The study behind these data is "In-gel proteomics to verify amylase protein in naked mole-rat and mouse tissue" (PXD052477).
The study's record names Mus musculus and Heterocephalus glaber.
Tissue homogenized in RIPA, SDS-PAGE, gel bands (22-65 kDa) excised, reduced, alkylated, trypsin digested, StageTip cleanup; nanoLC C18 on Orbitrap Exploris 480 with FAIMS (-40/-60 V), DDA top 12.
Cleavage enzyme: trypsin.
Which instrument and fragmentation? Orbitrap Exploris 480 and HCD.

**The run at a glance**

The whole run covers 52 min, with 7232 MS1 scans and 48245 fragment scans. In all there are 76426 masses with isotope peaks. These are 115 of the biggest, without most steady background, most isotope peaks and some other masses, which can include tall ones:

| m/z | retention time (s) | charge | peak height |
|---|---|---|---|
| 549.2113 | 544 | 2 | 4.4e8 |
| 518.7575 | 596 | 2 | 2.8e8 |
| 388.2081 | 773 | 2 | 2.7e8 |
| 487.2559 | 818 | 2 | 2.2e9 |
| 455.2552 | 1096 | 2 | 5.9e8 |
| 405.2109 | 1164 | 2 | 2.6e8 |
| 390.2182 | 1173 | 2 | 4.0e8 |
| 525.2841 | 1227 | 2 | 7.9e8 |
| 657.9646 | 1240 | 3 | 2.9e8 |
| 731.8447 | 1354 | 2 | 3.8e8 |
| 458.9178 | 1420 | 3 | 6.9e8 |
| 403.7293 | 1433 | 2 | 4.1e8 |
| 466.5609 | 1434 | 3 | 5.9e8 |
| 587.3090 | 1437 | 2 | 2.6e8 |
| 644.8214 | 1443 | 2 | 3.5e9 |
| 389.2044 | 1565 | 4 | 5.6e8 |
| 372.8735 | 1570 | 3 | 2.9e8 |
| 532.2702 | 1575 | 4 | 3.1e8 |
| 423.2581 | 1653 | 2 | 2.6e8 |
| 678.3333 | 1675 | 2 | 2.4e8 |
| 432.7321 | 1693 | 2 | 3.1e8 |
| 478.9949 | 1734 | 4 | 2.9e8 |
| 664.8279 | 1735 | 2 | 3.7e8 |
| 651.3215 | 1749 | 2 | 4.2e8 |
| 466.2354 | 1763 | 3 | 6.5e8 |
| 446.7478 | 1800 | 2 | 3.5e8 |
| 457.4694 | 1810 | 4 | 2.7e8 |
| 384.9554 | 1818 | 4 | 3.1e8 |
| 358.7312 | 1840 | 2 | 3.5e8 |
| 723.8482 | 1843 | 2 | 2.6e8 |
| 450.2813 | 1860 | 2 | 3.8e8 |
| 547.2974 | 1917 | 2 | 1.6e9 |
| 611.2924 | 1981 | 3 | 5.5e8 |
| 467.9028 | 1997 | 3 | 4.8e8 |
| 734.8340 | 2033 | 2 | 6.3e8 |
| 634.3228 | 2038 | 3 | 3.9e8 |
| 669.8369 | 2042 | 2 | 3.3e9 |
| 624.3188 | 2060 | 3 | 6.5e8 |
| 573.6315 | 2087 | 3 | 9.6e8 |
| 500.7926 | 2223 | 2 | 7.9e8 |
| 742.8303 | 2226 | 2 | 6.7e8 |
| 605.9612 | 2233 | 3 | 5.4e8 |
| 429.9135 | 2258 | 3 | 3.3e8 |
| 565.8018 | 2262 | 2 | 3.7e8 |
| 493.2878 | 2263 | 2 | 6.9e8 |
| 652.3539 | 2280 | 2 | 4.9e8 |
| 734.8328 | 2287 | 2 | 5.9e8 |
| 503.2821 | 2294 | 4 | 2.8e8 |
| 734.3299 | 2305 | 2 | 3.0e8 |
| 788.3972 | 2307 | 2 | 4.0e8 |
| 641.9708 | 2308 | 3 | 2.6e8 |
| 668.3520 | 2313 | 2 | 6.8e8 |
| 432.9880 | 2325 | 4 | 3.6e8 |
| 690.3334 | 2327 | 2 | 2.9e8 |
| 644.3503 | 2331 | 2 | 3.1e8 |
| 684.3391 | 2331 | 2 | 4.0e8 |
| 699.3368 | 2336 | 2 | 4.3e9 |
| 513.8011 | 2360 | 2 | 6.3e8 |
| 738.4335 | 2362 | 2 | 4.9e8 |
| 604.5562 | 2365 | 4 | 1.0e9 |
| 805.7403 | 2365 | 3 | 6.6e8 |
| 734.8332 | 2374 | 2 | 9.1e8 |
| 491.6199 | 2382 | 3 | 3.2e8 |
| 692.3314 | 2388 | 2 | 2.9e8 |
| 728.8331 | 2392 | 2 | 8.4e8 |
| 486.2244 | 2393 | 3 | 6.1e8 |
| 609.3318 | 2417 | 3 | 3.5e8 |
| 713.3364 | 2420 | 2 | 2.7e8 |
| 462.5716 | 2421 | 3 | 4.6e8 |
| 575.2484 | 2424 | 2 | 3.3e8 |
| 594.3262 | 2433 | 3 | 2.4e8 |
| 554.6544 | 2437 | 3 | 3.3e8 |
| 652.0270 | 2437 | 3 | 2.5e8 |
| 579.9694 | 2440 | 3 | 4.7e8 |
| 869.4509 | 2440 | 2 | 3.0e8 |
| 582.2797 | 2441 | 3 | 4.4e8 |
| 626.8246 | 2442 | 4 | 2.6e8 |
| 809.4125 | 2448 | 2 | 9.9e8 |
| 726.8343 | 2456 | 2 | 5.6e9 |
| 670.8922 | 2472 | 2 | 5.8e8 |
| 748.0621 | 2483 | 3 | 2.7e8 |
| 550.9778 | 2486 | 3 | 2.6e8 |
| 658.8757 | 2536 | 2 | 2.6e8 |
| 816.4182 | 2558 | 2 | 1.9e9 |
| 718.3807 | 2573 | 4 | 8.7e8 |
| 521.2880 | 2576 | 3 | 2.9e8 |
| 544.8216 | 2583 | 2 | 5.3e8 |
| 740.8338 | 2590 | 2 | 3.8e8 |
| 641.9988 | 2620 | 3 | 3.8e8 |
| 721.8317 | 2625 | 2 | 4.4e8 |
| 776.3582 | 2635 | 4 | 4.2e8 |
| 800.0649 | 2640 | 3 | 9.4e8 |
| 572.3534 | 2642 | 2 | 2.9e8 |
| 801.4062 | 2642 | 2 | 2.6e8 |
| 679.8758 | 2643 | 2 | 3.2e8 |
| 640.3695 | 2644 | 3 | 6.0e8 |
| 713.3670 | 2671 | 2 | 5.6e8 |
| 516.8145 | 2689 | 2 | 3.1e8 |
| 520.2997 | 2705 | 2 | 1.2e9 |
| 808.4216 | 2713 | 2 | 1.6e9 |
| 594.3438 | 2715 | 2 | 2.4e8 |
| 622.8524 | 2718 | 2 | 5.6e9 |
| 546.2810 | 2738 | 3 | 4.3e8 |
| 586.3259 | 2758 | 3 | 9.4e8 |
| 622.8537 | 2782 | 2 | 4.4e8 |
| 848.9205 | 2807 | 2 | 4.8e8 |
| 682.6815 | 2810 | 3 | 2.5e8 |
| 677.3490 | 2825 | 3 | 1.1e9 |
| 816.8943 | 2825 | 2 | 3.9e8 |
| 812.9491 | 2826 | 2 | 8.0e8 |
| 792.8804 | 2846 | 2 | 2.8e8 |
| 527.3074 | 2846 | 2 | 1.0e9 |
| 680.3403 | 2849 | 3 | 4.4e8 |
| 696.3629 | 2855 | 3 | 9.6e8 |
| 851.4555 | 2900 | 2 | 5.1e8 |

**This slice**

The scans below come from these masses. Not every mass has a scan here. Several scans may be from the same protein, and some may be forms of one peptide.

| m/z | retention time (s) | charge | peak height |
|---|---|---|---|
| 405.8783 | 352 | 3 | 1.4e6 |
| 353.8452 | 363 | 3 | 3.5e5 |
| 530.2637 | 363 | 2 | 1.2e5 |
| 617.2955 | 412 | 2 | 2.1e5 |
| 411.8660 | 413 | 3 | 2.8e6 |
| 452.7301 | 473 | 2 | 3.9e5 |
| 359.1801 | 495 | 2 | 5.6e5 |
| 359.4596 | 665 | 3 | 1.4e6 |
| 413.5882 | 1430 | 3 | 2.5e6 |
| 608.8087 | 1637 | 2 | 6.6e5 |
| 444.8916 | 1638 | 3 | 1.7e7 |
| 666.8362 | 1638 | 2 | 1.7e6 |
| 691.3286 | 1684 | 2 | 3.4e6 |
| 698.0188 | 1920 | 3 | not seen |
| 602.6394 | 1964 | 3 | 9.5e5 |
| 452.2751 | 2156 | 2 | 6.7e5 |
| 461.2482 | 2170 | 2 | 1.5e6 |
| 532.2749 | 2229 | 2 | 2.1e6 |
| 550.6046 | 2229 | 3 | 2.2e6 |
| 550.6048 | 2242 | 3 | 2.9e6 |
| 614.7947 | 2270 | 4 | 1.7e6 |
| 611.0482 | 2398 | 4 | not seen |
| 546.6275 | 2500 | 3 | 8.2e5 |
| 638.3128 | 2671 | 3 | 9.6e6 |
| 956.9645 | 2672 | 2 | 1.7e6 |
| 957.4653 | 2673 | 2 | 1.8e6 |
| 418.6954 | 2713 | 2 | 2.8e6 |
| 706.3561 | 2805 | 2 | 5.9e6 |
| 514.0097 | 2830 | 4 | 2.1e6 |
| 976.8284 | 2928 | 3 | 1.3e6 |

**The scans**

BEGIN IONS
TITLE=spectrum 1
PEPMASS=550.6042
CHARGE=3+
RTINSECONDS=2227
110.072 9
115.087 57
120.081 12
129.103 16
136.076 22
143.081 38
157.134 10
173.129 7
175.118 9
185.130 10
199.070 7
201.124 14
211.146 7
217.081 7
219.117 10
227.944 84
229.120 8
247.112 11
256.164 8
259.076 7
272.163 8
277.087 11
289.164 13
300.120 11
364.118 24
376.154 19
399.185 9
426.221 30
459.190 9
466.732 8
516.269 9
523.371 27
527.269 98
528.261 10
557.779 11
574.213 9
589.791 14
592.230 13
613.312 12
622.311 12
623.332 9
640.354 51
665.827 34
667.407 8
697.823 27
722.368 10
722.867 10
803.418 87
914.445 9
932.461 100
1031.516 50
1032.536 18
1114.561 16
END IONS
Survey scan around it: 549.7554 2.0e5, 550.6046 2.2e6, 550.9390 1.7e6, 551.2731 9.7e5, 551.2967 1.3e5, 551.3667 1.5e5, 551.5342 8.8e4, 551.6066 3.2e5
Marked peaks:
175.12 y1 +R
289.16 y2 +N
426.22 y3 +H
527.27 y4 +T
640.35 y5 +I
803.42 y6 +Y
932.46 y7 +E
466.73 y7++
516.27 y8++ +V
589.79 y9++ +M(+15.99)
697.82 y11++ +SE
143.08 b2 +AA
256.16 b3 +L
623.33 y5-NH3
914.45 y7-H2O
1114.56 y9-CH4SO
665.83 y11-CH4SO++
115.09 a2
157.13 internal AL-CO
173.13 internal LS-CO
185.13 internal AL
199.07 internal SE-H2O
201.12 internal LS
217.08 internal SE
219.12 internal M(+15.99)V-CO
229.12 internal VE
247.11 internal M(+15.99)V
259.08 internal EM(+15.99)-H2O
272.16 internal ALS
277.09 internal EM(+15.99)
364.12 internal SEM(+15.99)
376.15 internal EM(+15.99)V
110.07 Imm-H
136.08 Imm-Y
Top candidate: AALSEM(+15.99)VEYITHNR
Est. probability: 0.99
Protein: Serine/threonine-protein phosphatase 2A 56 kDa regulatory subunit gamma isoform (Ppp2r5c, Q60996, Mus musculus)

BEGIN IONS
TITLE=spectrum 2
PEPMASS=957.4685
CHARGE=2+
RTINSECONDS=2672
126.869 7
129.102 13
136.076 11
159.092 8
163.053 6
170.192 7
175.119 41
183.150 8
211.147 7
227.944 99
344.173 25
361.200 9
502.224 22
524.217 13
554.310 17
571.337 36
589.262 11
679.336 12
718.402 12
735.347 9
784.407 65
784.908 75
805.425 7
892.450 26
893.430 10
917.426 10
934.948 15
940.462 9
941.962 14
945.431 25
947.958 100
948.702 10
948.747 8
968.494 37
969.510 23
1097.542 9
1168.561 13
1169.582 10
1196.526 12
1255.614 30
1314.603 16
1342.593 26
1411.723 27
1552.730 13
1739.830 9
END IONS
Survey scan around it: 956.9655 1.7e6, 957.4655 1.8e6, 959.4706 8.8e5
Marked peaks:
175.12 y1 +R
361.20 y2 +W
571.34 y4 +PI
718.40 y5 +F
805.43 y6 +S
968.49 y7 +Y
1097.54 y8 +E
1168.56 y9 +A
1255.61 y10 +S
1411.72 y12 +GV
784.41 y13++ +R
892.45 y15++ +TD
502.22 b4
945.43 b9
1342.59 b12 +YSF
1552.73 b14 +PI
344.17 y2-NH3
554.31 y4-NH3
589.26 b11-H2O++
1314.60 a12
947.96 p-H2O++
136.08 Imm-Y
159.09 Imm-W
784.91 y13++ isotope
Top candidate: ETDRGVSAEYSFPIWR via the M+1 peak
Est. probability: 0.99
Protein: Sorting and assembly machinery component 50 homolog (GW7_03007, G5BKH2, Heterocephalus glaber)

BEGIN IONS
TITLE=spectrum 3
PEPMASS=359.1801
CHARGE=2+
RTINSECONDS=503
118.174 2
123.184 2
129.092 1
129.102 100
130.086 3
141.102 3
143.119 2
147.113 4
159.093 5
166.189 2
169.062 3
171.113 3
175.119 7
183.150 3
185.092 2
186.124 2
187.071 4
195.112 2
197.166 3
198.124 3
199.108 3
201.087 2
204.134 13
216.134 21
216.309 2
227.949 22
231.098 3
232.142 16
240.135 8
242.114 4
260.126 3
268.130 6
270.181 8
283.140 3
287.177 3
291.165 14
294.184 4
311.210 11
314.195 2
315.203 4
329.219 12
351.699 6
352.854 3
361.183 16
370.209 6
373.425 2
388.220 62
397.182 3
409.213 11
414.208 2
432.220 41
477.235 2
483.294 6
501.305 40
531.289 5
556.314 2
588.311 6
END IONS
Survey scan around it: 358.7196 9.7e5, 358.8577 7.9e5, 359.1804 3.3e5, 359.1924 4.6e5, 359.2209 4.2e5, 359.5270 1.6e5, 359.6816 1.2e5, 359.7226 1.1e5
Marked peaks:
175.12 y1 +R
232.14 y2 +G
361.18 y3 +E
432.22 y4 +A
531.29 y5 +V
588.31 y6 +G
187.07 b2 +EG
414.21 y4-H2O
169.06 b2-H2O
268.13 b3-H2O
Top candidate: EGVAEGR
Est. probability: 0.98
Protein: Zinc finger and SCAN domain-containing protein 18 (GW7_05603, G5B7L2, Heterocephalus glaber)

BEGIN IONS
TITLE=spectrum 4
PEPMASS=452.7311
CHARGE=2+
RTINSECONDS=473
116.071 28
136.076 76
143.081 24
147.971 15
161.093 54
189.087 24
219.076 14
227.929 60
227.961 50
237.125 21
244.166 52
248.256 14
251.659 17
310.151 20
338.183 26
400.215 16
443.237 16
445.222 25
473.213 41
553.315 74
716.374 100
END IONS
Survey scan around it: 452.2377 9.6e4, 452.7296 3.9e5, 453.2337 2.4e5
Marked peaks:
244.17 y2 +PK
553.32 y5 +TAH
716.37 y6 +Y
189.09 b2 +ST
400.22 y7-H2O++
161.09 a2
310.15 internal TAH
473.21 internal YTAH
136.08 Imm-Y
Top candidate: STYTAHPK
Est. probability: 0.90
Protein: Hepatocyte growth factor-regulated tyrosine kinase substrate (Hgs, A0AAX6PX72, Heterocephalus glaber)

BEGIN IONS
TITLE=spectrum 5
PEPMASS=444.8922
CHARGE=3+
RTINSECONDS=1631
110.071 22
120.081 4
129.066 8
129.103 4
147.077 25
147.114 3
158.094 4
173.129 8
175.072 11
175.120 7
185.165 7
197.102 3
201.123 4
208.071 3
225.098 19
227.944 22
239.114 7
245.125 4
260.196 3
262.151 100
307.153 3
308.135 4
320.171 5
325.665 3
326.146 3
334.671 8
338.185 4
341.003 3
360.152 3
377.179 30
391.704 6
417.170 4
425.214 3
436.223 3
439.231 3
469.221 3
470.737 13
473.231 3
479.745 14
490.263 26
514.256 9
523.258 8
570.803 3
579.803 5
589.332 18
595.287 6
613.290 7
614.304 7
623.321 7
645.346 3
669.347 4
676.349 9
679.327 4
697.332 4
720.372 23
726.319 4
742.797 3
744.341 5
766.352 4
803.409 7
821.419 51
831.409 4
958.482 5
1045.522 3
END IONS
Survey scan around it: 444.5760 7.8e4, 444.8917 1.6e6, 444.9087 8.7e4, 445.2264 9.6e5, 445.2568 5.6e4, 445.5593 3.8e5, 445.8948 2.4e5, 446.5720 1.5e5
Marked peaks:
175.12 y1 +R
262.15 y2 +S
377.18 y3 +D
490.26 y4 +I
589.33 y5 +V
720.37 y6 +M
821.42 y7 +T
958.48 y8 +H
479.75 y8++
1045.52 y9 +S
523.26 y9++
579.80 y10++ +L
623.32 y11++ +S
175.07 b2 +SS
613.29 b6
307.15 b6++
744.34 b7 +M
158.09 y1-NH3
245.13 y2-NH3
360.15 y3-NH3
473.23 y4-NH3
803.41 y7-H2O
470.74 y8-H2O++
514.26 y9-H2O++
570.80 y10-H2O++
614.30 y11-H2O++
595.29 b6-H2O
726.32 b7-H2O
147.08 a2
173.13 internal SL-CO
197.10 internal SH-CO
201.12 internal SL
225.10 internal SH
239.11 internal HT
308.14 internal SHT-H2O
320.17 internal LSH-H2O
326.15 internal SHT
338.19 internal LSH
425.21 internal SLSH
439.23 internal LSHT
469.22 internal HTMV
110.07 Imm-H
Top candidate: SSLSHTMVIDSR
Est. probability: 0.99
Protein: Sorting and assembly machinery component 50 homolog (GW7_03007, G5BKH2, Heterocephalus glaber)

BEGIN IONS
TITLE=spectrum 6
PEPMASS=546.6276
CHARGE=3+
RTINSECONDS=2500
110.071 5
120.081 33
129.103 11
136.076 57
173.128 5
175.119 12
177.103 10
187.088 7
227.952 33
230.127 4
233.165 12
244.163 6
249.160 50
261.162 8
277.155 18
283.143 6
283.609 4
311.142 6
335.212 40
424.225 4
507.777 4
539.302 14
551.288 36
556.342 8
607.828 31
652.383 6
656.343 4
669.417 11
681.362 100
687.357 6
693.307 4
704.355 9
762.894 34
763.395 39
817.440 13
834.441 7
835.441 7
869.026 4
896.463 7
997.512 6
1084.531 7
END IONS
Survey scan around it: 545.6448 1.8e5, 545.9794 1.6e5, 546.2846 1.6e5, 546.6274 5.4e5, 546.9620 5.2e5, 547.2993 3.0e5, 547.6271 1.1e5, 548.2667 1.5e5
Marked peaks:
175.12 y1 +R
669.42 y5
335.21 y5++
507.78 y8++ +TED
551.29 y9++ +S
607.83 y10++ +L
681.36 y11++ +F
762.89 y12++ +Y
277.16 b2 +IY
424.23 b3 +F
539.30 y4-NH3
652.38 y5-NH3
896.46 y7-NH3
997.51 y8-NH3
1084.53 y9-NH3
249.16 a2
233.17 internal FL-CO
261.16 internal FL
283.14 internal YF-CO
311.14 internal YF
120.08 Imm-F
136.08 Imm-Y
763.40 y12++ isotope
Top candidate: IYFLSTEDLPQRR
Est. probability: 0.99
Protein: A-type potassium channel modulatory protein DPP6 (Dpp6, A0AAX6PVF9, Heterocephalus glaber)

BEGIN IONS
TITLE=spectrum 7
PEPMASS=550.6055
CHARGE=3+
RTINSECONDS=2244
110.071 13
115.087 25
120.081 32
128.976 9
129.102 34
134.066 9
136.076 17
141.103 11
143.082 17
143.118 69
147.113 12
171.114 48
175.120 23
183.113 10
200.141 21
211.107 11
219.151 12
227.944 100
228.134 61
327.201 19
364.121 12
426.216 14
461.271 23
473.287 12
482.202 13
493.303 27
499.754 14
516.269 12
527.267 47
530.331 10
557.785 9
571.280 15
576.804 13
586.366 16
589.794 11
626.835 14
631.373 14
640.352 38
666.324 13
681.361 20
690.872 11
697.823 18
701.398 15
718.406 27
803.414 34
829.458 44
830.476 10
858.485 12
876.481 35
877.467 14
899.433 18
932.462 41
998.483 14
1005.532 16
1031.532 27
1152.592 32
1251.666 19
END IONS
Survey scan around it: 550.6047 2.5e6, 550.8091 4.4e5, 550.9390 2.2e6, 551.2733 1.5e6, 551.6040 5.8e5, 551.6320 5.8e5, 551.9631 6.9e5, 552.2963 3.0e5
Same precursor as scan 1 and at about the same time. Shared peaks include scan 1's b2, y1, y4, y5, y6, y7, y8++ and y11++.
Marked peaks:
175.12 y1 +R
527.27 y4 +THN
640.35 y5 +I
803.41 y6 +Y
932.46 y7 +E
1031.53 y8 +V
516.27 y8++
697.82 y11++ +SEM(+15.99)
143.08 b2 +AA
115.09 a2
364.12 internal SEM(+15.99)
110.07 Imm-H
136.08 Imm-Y
Top candidate: AALSEM(+15.99)VEYITHNR
Est. probability: 0.99
Protein: Serine/threonine-protein phosphatase 2A 56 kDa regulatory subunit gamma isoform (Ppp2r5c, Q60996, Mus musculus)
Probable co-eluting peptide: AVVQVFEGTSGIDAKK (3+, m/z 550.30): y1 147.11, b2 171.11, y4 461.27, y9 876.48, y11 1152.59, y12 1251.67

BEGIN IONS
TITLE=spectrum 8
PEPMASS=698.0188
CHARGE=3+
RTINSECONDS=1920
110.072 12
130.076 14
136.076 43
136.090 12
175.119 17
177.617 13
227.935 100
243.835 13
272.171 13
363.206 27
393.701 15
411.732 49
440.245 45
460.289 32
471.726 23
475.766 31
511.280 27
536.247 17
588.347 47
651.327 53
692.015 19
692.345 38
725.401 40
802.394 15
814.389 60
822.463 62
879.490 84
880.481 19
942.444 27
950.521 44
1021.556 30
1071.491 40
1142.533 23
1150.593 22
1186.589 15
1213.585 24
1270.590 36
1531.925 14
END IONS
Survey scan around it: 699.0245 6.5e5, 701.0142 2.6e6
Marked peaks:
175.12 y1 +R
460.29 y4 +TLA
588.35 y5 +Q
725.40 y6 +H
363.21 y6++
822.46 y7 +P
411.73 y7++
879.49 y8 +G
440.25 y8++
950.52 y9 +A
475.77 y9++
1021.56 y10 +A
511.28 y10++
1150.59 y11 +E
651.33 b5
814.39 b6 +Y
942.44 b7 +Q
471.73 b7++
1071.49 b8 +E
536.25 b8++
1142.53 b9 +A
1213.59 b10 +A
1270.59 b11 +G
692.02 p-H2O+++
692.35 p-NH3+++
110.07 Imm-H
136.08 Imm-Y
Top candidate: FREFAYQEAAGPHQTLAR
Est. probability: 0.99
Protein: Zinc finger and SCAN domain-containing protein 18 (GW7_05603, G5B7L2, Heterocephalus glaber)

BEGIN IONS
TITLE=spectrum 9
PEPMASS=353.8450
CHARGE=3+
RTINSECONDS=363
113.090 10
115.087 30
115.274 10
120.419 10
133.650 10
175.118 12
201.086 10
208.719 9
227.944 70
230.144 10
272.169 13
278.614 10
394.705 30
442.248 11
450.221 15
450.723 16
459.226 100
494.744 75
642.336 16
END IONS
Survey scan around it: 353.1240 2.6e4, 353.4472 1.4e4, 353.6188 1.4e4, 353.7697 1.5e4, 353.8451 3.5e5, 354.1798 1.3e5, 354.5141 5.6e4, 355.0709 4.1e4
Marked peaks:
175.12 y1 +R
230.14 y3++ +RQ
394.71 y6++ +EAE
459.23 y7++ +E
494.74 y8++ +A
442.25 y3-NH3
642.34 y5-NH3
450.22 y7-H2O++
115.09 a2
201.09 internal AE
450.72 y7-H2O++ isotope
Top candidate: AAEEAERQR
Est. probability: 0.99
Protein: Hepatocyte growth factor-regulated tyrosine kinase substrate (Hgs, A0AAX6PX72, Heterocephalus glaber)

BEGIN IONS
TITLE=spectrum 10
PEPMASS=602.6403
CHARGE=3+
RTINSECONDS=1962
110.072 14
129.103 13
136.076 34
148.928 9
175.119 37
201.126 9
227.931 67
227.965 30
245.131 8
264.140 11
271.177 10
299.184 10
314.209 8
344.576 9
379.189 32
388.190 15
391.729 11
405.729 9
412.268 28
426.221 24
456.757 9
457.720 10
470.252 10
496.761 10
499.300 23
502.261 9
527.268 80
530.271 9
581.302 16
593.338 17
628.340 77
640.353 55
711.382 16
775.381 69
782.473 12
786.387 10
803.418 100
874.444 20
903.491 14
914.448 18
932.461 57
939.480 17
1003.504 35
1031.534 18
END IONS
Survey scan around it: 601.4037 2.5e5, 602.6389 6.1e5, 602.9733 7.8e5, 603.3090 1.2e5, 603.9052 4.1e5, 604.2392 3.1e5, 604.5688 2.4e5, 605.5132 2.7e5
Compared with scan 7, this peptide measures about 156.10 Da heavier. The peaks in common include scan 7's y1, y4, y5, y6, y7 and y8. Shifted by that mass: that scan's b2 to 299.18 (b3 here).
Marked peaks:
175.12 y1 +R
426.22 y3 +HN
527.27 y4 +T
264.14 y4++
640.35 y5 +I
803.42 y6 +Y
932.46 y7 +E
1031.53 y8 +V
299.18 b3 +RAA
412.27 b4 +L
499.30 b5 +S
628.34 b6 +E
775.38 b7 +M(+15.99)
388.19 b7++
874.44 b8 +V
1003.50 b9 +E
786.39 y6-NH3
914.45 y7-H2O
457.72 y7-H2O++
711.38 b7-CH4SO
379.19 b7-H2O++
581.30 p-CH4SO+++
201.13 internal LS
110.07 Imm-H
136.08 Imm-Y
Top candidate: RAALSEM(+15.99)VEYITHNR
Est. probability: 0.99
Protein: Serine/threonine-protein phosphatase 2A 56 kDa regulatory subunit gamma isoform (Ppp2r5c, Q60996, Mus musculus)

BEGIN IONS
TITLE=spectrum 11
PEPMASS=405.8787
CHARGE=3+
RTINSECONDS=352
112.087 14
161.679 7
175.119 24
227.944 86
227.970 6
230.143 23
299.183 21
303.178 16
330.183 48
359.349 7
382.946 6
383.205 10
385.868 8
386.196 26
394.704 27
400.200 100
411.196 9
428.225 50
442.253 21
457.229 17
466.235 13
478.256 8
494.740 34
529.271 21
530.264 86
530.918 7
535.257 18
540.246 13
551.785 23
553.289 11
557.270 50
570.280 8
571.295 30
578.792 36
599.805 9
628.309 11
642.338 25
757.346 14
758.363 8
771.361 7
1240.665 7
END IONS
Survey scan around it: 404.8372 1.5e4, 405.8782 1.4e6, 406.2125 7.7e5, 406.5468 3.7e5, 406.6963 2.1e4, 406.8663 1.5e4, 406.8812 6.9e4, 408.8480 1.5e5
Against scan 9, the neutral mass is about 156.10 Da heavier. Recurring here: that scan's y1, y3++, y6++ and y8++.
Marked peaks:
175.12 y1 +R
303.18 y2 +Q
230.14 y3++ +R
330.18 y5++ +AE
394.70 y6++ +E
494.74 y8++ +AE
530.26 y9++ +A
299.18 b3 +RAA
428.23 b4 +E
557.27 b5 +E
628.31 b6 +A
757.35 b7 +E
457.23 b8++ +R
442.25 y3-NH3
571.30 y4-NH3
642.34 y5-NH3
386.20 y6-NH3++
411.20 b4-NH3
540.25 b5-NH3
529.27 a5
400.20 p-NH3+++
112.09 Imm-R-NH3
Top candidate: RAAEEAERQR
Est. probability: 0.99
Protein: Hepatocyte growth factor-regulated tyrosine kinase substrate (Hgs, A0AAX6PX72, Heterocephalus glaber)

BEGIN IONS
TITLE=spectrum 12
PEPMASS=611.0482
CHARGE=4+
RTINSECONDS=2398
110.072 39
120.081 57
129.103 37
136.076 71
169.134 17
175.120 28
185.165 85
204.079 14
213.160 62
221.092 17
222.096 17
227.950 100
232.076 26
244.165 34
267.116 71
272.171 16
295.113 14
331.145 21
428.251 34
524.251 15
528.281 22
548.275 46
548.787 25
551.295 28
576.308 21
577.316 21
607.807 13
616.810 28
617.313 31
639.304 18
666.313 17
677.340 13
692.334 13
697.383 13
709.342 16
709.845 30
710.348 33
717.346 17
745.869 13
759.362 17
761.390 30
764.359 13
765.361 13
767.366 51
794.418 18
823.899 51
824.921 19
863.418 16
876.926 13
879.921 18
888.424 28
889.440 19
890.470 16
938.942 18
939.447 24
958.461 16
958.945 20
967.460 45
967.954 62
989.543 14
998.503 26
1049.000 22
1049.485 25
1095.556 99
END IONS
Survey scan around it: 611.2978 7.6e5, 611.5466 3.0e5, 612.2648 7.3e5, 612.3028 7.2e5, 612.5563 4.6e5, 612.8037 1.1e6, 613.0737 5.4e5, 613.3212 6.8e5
Marked peaks:
175.12 y1 +R
551.30 y4 +NVY
666.31 y5 +D
794.42 y6 +K
998.50 y8 +GF
1095.56 y9 +P
548.28 y9++
616.81 y10++ +H
709.85 y12++ +AD
767.37 y13++ +D
823.90 y14++ +L
888.42 y15++ +E
938.94 y16++ +T
967.46 y17++ +G
1049.00 y18++ +Y
213.16 b2 +VL
607.81 y10-H2O++
879.92 y15-NH3++
958.46 y17-H2O++
958.95 y17-NH3++
889.44 b8-H2O
185.17 a2
221.09 internal YG
267.12 internal MY-CO
295.11 internal MY
110.07 Imm-H
120.08 Imm-F
136.08 Imm-Y
617.31 y10++ isotope
710.35 y12++ isotope
939.45 y16++ isotope
967.95 y17++ isotope
Top candidate: VLMYGTELDADHPGFKDNVYR via the M+1 peak
Est. probability: 0.99
Protein: Tryptophan 5-hydroxylase 2 (Tph2, Q8CGV2, Mus musculus)

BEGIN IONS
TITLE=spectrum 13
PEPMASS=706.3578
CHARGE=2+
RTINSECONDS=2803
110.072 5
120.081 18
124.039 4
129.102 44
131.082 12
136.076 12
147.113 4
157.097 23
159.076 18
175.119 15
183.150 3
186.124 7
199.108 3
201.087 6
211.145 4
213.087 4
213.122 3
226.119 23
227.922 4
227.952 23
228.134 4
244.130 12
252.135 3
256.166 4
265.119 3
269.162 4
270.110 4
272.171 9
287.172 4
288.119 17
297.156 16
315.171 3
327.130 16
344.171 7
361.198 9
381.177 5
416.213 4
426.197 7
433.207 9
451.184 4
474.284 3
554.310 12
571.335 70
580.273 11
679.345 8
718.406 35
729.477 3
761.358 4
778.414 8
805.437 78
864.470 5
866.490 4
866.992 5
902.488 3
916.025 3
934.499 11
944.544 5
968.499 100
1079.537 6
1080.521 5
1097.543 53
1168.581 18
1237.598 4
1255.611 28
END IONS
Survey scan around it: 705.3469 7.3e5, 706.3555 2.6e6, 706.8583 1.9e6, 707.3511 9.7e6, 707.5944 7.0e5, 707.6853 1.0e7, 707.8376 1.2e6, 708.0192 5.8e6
Marked peaks:
175.12 y1 +R
361.20 y2 +W
474.28 y3 +I
571.34 y4 +P
718.41 y5 +F
805.44 y6 +S
968.50 y7 +Y
1097.54 y8 +E
1168.58 y9 +A
1255.61 y10 +S
157.10 b2 +GV
244.13 b3 +S
1237.60 b11
344.17 y2-NH3
554.31 y4-NH3
1079.54 y8-H2O
1080.52 y8-NH3
226.12 b3-H2O
297.16 b4-H2O
426.20 b5-H2O
129.10 a2
131.08 internal SA-CO
159.08 internal SA
183.15 internal PI-CO
201.09 internal AE
211.15 internal PI
270.11 internal SAE-H2O
288.12 internal SAE
451.18 internal SAEY
120.08 Imm-F
136.08 Imm-Y
Top candidate: GVSAEYSFPIWR
Est. probability: 0.99
Protein: Sorting and assembly machinery component 50 homolog (GW7_03007, G5BKH2, Heterocephalus glaber)
Probable co-eluting peptide: GM(+15.99)SLNLEPDNVGVVVFGNDK (3+, m/z 707.35): y1 147.11, y4 433.21, y5 580.27, y6 679.35, y7 778.41, y9 934.50

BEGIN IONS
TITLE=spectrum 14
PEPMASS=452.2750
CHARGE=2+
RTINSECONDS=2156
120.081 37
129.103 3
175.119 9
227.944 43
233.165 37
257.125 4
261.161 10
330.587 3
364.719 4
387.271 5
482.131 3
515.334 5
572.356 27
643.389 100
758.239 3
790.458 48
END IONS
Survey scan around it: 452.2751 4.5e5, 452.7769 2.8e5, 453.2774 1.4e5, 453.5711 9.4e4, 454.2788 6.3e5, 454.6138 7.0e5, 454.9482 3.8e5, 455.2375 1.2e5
Marked peaks:
175.12 y1 +R
387.27 y3 +VL
515.33 y4 +Q
572.36 y5 +G
643.39 y6 +A
790.46 y7 +F
261.16 b2 +IF
233.17 a2
257.13 internal AGQ
120.08 Imm-F
Top candidate: IFAGQVLR
Est. probability: 0.99
Protein: Ubiquitin-associated domain-containing protein 1 (UBAC1, A0A0N8ETR5, Heterocephalus glaber)

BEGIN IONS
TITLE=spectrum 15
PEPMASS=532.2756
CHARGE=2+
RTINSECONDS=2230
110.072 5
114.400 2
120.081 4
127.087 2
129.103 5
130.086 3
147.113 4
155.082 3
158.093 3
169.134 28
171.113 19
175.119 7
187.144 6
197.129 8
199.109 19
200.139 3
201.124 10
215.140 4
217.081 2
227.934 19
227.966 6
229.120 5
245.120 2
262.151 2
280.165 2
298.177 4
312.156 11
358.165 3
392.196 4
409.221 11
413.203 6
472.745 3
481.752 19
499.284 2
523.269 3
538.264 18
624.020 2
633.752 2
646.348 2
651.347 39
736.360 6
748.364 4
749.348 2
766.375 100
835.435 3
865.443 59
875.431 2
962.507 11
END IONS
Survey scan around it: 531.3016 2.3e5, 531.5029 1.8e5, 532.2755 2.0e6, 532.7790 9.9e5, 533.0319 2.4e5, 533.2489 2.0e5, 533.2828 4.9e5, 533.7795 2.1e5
Marked peaks:
175.12 y1 +R
262.15 y2 +S
409.22 y3 +F
538.26 y4 +E
651.35 y5 +L
766.38 y6 +D
865.44 y7 +V
481.75 y8++ +P
199.11 b2 +TP
298.18 b3 +V
413.20 b4 +D
158.09 y1-NH3
392.20 y3-NH3
748.36 y6-H2O
749.35 y6-NH3
472.75 y8-H2O++
280.17 b3-H2O
171.11 a2
523.27 p-H2O++
169.13 internal PV-CO
197.13 internal PV
201.12 internal DL-CO
229.12 internal DL
312.16 internal PVD
358.17 internal DLE
120.08 Imm-F
Top candidate: TPVDLEFSR
Est. probability: 0.99
Protein: Zinc finger and SCAN domain-containing protein 18 (GW7_05603, G5B7L2, Heterocephalus glaber)

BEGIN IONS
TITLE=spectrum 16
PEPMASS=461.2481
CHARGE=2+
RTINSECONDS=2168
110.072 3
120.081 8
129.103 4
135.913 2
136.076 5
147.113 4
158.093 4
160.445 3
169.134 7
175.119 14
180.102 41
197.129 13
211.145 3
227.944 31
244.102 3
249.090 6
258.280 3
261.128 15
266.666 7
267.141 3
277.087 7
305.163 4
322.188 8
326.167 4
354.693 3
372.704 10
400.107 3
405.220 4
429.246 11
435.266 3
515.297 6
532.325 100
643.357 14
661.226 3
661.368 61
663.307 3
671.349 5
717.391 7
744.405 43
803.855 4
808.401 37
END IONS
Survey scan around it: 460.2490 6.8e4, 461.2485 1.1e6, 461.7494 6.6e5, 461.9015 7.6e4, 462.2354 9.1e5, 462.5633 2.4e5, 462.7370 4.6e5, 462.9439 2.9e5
Marked peaks:
175.12 y1 +R
322.19 y2 +F
532.33 y4 +PL
266.67 y4++
661.37 y5 +E
808.40 y6 +M(+15.99)
261.13 b2 +IM(+15.99)
158.09 y1-NH3
305.16 y2-NH3
515.30 y4-NH3
643.36 y5-H2O
744.41 y6-CH4SO
197.13 b2-CH4SO
429.25 p-CH4SO++
211.15 internal PL
249.09 internal M(+15.99)E-CO
277.09 internal M(+15.99)E
120.08 Imm-F
Top candidate: IM(+15.99)EPLFR
Est. probability: 0.99
Protein: Serine/threonine-protein phosphatase 2A 56 kDa regulatory subunit gamma isoform (Ppp2r5c, Q60996, Mus musculus)

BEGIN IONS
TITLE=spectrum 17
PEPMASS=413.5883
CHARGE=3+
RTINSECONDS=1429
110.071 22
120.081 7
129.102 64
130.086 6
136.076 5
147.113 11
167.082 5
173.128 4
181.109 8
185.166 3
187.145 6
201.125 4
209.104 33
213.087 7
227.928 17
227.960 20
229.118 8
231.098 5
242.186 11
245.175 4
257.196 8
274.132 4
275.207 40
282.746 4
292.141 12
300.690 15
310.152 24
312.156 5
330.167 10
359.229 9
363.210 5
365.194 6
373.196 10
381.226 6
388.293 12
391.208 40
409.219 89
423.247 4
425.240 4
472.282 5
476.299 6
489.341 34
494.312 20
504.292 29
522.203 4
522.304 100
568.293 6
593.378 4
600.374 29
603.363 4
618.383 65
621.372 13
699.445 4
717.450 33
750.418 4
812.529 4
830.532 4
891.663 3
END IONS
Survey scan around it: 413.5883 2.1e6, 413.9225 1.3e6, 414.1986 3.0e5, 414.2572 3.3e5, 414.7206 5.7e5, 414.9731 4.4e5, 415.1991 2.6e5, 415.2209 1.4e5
Marked peaks:
147.11 y1 +K
275.21 y2 +K
388.29 y3 +I
489.34 y4 +T
245.18 y4++
618.38 y5 +E
717.45 y6 +V
359.23 y6++
830.53 y7 +L
209.10 b2 +HA
310.15 b3 +T
409.22 b4 +V
522.30 b5 +L
621.37 b6 +V
750.42 b7 +E
129.10 y1-H2O
130.09 y1-NH3
257.20 y2-H2O
600.37 y5-H2O
300.69 y5-H2O++
699.45 y6-H2O
812.53 y7-H2O
292.14 b3-H2O
391.21 b4-H2O
504.29 b5-H2O
603.36 b6-H2O
181.11 a2
381.23 a4
494.31 a5
593.38 a6
173.13 internal TV-CO
201.13 internal TV
213.09 internal ET-H2O
229.12 internal VE
231.10 internal ET
242.19 internal IK
312.16 internal VET-H2O
330.17 internal VET
110.07 Imm-H
Top candidate: HATVLVETIKK
Est. probability: 0.99
Protein: CLIP-associating protein 1 (CLASP2, A0A0P6J5K8, Heterocephalus glaber)

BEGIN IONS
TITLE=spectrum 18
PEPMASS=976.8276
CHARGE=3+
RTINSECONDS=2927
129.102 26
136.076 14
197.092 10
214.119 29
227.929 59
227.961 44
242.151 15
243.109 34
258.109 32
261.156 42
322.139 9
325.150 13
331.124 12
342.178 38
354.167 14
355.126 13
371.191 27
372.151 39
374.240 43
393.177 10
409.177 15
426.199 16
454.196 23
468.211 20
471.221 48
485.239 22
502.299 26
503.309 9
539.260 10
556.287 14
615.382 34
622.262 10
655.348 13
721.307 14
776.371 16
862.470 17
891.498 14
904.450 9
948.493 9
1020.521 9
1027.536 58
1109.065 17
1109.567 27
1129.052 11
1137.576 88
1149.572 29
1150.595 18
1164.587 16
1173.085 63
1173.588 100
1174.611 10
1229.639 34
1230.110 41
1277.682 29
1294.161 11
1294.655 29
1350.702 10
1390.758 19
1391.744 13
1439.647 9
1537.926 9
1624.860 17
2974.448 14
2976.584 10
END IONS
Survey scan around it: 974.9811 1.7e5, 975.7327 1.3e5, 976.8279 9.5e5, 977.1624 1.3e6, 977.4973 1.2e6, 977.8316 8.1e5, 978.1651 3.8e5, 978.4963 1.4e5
Marked peaks:
261.16 y2 +NK
374.24 y3 +L
502.30 y4 +Q
615.38 y5 +L
891.50 y7 +FE
1020.52 y8 +E
1149.57 y9 +E
1277.68 y10 +K
1390.76 y11 +L
1624.86 y13 +SF
862.47 y14++ +V
948.49 y16++ +GD
1027.54 y18++ +TG
1109.07 y19++ +Y
1137.58 y20++ +G
1173.09 y21++ +A
1229.64 y22++ +L
1294.16 y23++ +E
214.12 b2 +VN
342.18 b3 +Q
471.22 b4 +E
655.35 b6 +LA
129.10 y1-H2O
1129.05 y20-NH3++
1164.59 y21-NH3++
197.09 b2-NH3
325.15 b3-NH3
454.20 b4-NH3
242.15 internal LQ
243.11 internal NQ
258.11 internal QE
322.14 internal GYT
331.12 internal TGGD
371.19 internal QEL
372.15 internal NQE
393.18 internal AGYT
485.24 internal NQEL
136.08 Imm-Y
1109.57 y19++ isotope
1173.59 y21++ isotope
1294.66 y23++ isotope
Top candidate: VNQELAGYTGGDVSFLKEEFELQLNK
Est. probability: 0.99
Protein: Sorting and assembly machinery component 50 homolog (GW7_03007, G5BKH2, Heterocephalus glaber)

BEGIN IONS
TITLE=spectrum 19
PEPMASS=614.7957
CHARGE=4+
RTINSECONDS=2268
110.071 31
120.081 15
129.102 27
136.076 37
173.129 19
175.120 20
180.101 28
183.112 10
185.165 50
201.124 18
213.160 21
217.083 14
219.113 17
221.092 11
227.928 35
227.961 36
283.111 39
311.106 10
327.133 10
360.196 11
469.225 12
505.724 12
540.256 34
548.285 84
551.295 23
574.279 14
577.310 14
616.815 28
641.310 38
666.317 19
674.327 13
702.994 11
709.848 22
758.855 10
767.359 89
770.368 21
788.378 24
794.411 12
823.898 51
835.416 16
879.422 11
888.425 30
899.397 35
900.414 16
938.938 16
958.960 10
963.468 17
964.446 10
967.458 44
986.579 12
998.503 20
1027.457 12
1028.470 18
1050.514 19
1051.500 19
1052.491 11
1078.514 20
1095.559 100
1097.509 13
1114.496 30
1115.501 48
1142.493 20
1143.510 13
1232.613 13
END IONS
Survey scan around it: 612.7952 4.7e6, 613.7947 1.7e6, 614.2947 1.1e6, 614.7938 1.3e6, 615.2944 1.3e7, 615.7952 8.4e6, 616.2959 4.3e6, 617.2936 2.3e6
Marked peaks:
175.12 y1 +R
551.30 y4 +NVY
666.32 y5 +D
794.41 y6 +K
998.50 y8 +GF
1095.56 y9 +P
548.29 y9++
1232.61 y10 +H
616.82 y10++
674.33 y11++ +D
709.85 y12++ +A
767.36 y13++ +D
823.90 y14++ +L
888.43 y15++ +E
938.94 y16++ +T
967.46 y17++ +G
213.16 b2 +VL
360.20 b3 +M(+15.99)
1078.51 y9-NH3
758.86 y13-NH3++
879.42 y15-H2O++
958.96 y17-NH3++
1051.50 b19-NH3++
185.17 a2
221.09 internal YG
283.11 internal M(+15.99)Y-CO
311.11 internal M(+15.99)Y
110.07 Imm-H
120.08 Imm-F
136.08 Imm-Y
Top candidate: VLM(+15.99)YGTELDADHPGFKDNVYR
Est. probability: 0.99
Protein: Tryptophan 5-hydroxylase 2 (Tph2, Q8CGV2, Mus musculus)

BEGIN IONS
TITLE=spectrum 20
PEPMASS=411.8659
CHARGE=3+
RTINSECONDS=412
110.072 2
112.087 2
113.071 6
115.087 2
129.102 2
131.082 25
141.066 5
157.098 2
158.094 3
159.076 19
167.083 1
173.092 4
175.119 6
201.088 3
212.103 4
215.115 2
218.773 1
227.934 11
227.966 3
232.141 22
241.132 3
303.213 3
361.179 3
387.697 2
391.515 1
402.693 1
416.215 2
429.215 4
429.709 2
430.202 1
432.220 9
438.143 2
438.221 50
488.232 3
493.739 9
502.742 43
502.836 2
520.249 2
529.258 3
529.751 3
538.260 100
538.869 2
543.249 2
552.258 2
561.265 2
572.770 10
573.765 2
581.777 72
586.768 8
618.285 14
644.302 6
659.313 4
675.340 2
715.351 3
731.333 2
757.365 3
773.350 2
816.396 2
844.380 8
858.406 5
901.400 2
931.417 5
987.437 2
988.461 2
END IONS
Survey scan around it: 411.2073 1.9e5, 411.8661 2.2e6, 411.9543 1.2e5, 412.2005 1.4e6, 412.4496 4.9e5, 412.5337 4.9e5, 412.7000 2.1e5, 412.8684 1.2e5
Marked peaks:
175.12 y1 +R
232.14 y2 +G
432.22 y4 +AE
561.27 y5 +E
618.29 y6 +G
387.70 y7++ +R
438.22 y8++ +T
502.74 y9++ +E
538.26 y10++ +A
581.78 y11++ +S
159.08 b2 +AS
158.09 y1-NH3
215.12 y2-NH3
543.25 y5-H2O
757.37 y7-NH3
858.41 y8-NH3
429.22 y8-H2O++
429.71 y8-NH3++
493.74 y9-H2O++
529.26 y10-H2O++
529.75 y10-NH3++
572.77 y11-H2O++
141.07 b2-H2O
212.10 b3-H2O
131.08 a2
173.09 internal AE-CO
201.09 internal AE
112.09 Imm-R-NH3
Top candidate: ASAETRGEAEGR
Est. probability: 0.99
Protein: Zinc finger and SCAN domain-containing protein 18 (GW7_05603, G5B7L2, Heterocephalus glaber)

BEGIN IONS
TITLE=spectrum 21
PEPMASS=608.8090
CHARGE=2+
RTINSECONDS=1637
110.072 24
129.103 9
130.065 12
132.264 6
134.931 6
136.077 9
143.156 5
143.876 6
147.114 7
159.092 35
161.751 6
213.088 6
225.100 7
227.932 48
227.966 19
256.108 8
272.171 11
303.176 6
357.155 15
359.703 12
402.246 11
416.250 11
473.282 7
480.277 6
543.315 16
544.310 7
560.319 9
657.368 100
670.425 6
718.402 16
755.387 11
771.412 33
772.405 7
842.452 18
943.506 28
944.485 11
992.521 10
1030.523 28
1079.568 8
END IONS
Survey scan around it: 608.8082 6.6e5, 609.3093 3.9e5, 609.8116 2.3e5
Marked peaks:
303.18 y3 +AGR
402.25 y4 +V
473.28 y5 +A
560.32 y6 +S
657.37 y7 +P
771.41 y8 +N
842.45 y9 +A
943.51 y10 +T
1030.52 y11 +S
256.11 b2-H2O
357.16 b3-H2O
159.09 Imm-W
Top candidate: WSTANPSAVAGR
Est. probability: 0.99
Protein: CLIP-associating protein 1 (CLASP2, A0A0P6J5K8, Heterocephalus glaber)

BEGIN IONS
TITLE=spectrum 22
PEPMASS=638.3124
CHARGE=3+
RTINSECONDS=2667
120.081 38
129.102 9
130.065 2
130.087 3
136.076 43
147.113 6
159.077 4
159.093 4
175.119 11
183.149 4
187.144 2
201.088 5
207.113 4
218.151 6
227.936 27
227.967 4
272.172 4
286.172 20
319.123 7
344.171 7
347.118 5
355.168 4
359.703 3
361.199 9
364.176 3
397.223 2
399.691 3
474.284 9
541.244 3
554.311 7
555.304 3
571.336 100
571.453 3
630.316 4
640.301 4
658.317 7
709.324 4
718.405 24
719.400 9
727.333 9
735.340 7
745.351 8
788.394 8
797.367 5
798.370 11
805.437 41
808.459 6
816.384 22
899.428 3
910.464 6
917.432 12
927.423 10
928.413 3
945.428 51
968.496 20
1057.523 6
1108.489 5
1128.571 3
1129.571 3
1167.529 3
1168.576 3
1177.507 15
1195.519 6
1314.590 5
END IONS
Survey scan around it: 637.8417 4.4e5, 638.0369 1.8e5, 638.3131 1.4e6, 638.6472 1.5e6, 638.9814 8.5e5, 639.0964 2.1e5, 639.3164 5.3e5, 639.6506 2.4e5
Compared with scan 13, this peptide measures about 501.21 Da heavier. Recurring here: scan 13's y1, y2, y3, y4, y5, y6, y7 and y9. Moved by the same mass: that scan's b2 to 658.32 (b6 here), b3 to 745.35 (b7 here).
Marked peaks:
175.12 y1 +R
361.20 y2 +W
474.28 y3 +I
571.34 y4 +P
286.17 y4++
718.41 y5 +F
359.70 y5++
805.44 y6 +S
968.50 y7 +Y
1168.58 y9 +AE
658.32 b6
745.35 b7 +S
816.38 b8 +A
945.43 b9 +E
1108.49 b10 +Y
1195.52 b11 +S
344.17 y2-NH3
554.31 y4-NH3
640.30 b6-H2O
727.33 b7-H2O
364.18 b7-H2O++
798.37 b8-H2O
399.69 b8-H2O++
927.42 b9-H2O
1177.51 b11-H2O
788.39 a8
917.43 a9
1167.53 a11
159.08 internal SA
201.09 internal AE
397.22 internal PIW
120.08 Imm-F
136.08 Imm-Y
159.09 Imm-W
Top candidate: ETDRGVSAEYSFPIWR
Est. probability: 0.99
Protein: Sorting and assembly machinery component 50 homolog (GW7_03007, G5BKH2, Heterocephalus glaber)

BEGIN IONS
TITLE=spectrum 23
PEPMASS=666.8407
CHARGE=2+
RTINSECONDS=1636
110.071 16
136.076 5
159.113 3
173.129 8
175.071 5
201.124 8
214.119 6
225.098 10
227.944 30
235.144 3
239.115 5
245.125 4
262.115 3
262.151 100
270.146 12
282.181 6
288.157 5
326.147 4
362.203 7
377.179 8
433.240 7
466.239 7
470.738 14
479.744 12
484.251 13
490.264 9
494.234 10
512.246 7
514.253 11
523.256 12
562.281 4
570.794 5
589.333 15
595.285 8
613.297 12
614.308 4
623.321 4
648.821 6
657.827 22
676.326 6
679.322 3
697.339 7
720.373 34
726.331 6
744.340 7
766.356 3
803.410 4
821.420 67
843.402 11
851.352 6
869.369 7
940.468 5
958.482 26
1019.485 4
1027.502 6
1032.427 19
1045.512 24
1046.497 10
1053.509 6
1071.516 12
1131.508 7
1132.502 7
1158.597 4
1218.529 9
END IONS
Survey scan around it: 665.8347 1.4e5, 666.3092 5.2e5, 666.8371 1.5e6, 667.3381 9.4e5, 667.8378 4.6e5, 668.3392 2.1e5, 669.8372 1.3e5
Same neutral mass as scan 5, at another charge and at about the same time. The peaks in common include that scan's y5, y6, y7, y8, y8++, y9, y9++ and y11++.
Marked peaks:
262.15 y2 +SR
377.18 y3 +D
490.26 y4 +I
589.33 y5 +V
720.37 y6 +M
821.42 y7 +T
958.48 y8 +H
479.74 y8++
1045.51 y9 +S
523.26 y9++
1158.60 y10 +L
623.32 y11++ +S
175.07 b2 +SS
288.16 b3 +L
512.25 b5 +SH
613.30 b6 +T
744.34 b7 +M
843.40 b8 +V
1071.52 b10 +ID
245.13 y2-NH3
803.41 y7-H2O
940.47 y8-H2O
470.74 y8-H2O++
1027.50 y9-H2O
514.25 y9-H2O++
570.79 y10-H2O++
614.31 y11-H2O++
270.15 b3-H2O
494.23 b5-H2O
595.29 b6-H2O
726.33 b7-H2O
1053.51 b10-H2O
484.25 a5
657.83 p-H2O++
173.13 internal SL-CO
201.12 internal SL
225.10 internal SH
239.12 internal HT
326.15 internal SHT
110.07 Imm-H
Top candidate: SSLSHTMVIDSR
Est. probability: 0.90
Protein: Sorting and assembly machinery component 50 homolog (GW7_03007, G5BKH2, Heterocephalus glaber)

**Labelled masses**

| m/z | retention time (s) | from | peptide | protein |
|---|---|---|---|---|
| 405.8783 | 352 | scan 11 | RAAEEAERQR | Hgs |
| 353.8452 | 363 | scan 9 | AAEEAERQR | Hgs |
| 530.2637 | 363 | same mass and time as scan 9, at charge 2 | AAEEAERQR | Hgs |
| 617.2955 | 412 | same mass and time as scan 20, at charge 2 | ASAETRGEAEGR | Zinc finger and SCAN domain-containing protein 18 (G5B7L2) |
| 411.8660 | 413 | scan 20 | ASAETRGEAEGR | Zinc finger and SCAN domain-containing protein 18 (G5B7L2) |
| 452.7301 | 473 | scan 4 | STYTAHPK | Hgs |
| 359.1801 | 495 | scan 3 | EGVAEGR | Zinc finger and SCAN domain-containing protein 18 (G5B7L2) |
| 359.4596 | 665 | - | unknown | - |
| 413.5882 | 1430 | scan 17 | HATVLVETIKK | CLASP2 |
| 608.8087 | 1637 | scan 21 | WSTANPSAVAGR | CLASP2 |
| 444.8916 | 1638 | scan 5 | SSLSHTMVIDSR | Sorting and assembly machinery component 50 homolog (G5BKH2) |
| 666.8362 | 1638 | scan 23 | SSLSHTMVIDSR | Sorting and assembly machinery component 50 homolog (G5BKH2) |
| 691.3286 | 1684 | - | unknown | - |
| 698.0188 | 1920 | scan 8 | FREFAYQEAAGPHQTLAR | Zinc finger and SCAN domain-containing protein 18 (G5B7L2) |
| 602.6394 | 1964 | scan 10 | RAALSEM(+15.99)VEYITHNR | Ppp2r5c |
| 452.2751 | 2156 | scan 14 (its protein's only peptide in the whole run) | IFAGQVLR | UBAC1 (rests on one peptide) |
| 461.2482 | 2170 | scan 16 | IM(+15.99)EPLFR | Ppp2r5c |
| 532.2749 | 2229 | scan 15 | TPVDLEFSR | Zinc finger and SCAN domain-containing protein 18 (G5B7L2) |
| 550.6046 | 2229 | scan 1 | AALSEM(+15.99)VEYITHNR | Ppp2r5c |
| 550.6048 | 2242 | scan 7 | AALSEM(+15.99)VEYITHNR | Ppp2r5c |
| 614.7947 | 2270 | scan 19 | VLM(+15.99)YGTELDADHPGFKDNVYR | Tph2 |
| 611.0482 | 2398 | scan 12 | VLMYGTELDADHPGFKDNVYR via the M+1 peak | Tph2 |
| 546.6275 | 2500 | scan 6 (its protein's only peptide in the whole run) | IYFLSTEDLPQRR | Dpp6 (rests on one peptide) |
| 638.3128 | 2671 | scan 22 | ETDRGVSAEYSFPIWR | Sorting and assembly machinery component 50 homolog (G5BKH2) |
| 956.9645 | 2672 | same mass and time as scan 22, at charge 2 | ETDRGVSAEYSFPIWR | Sorting and assembly machinery component 50 homolog (G5BKH2) |
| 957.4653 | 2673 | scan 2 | ETDRGVSAEYSFPIWR via the M+1 peak | Sorting and assembly machinery component 50 homolog (G5BKH2) |
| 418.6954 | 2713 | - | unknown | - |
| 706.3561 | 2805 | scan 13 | GVSAEYSFPIWR | Sorting and assembly machinery component 50 homolog (G5BKH2) |
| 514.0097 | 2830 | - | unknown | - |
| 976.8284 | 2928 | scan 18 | VNQELAGYTGGDVSFLKEEFELQLNK | Sorting and assembly machinery component 50 homolog (G5BKH2) |

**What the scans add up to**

- Scans 1, 7, 10 and 16: 3 peptides of Serine/threonine-protein phosphatase 2A 56 kDa regulatory subunit gamma isoform (Ppp2r5c, Q60996, Mus musculus). These scans cover residues 70-84 and 323-329 of its 524 residues.
- Scans 2, 5, 13, 18, 22 and 23: 4 peptides of Sorting and assembly machinery component 50 homolog (GW7_03007, G5BKH2, Heterocephalus glaber). These scans cover residues 202-217, 252-263 and 277-302 of its 778 residues.
- Scans 3, 8, 15 and 20: 4 peptides of Zinc finger and SCAN domain-containing protein 18 (GW7_05603, G5B7L2, Heterocephalus glaber). These scans cover residues 52-63, 72-78, 166-174 and 177-194 of its 590 residues.
- Scans 4, 9 and 11: 3 peptides of Hepatocyte growth factor-regulated tyrosine kinase substrate (Hgs, A0AAX6PX72, Heterocephalus glaber). These scans cover residues 284-291 and 497-506 of its 882 residues.
- Scans 17 and 21: 2 peptides of CLIP-associating protein 1 (CLASP2, A0A0P6J5K8, Heterocephalus glaber). These scans cover residues 484-494 and 572-583 of its 1525 residues.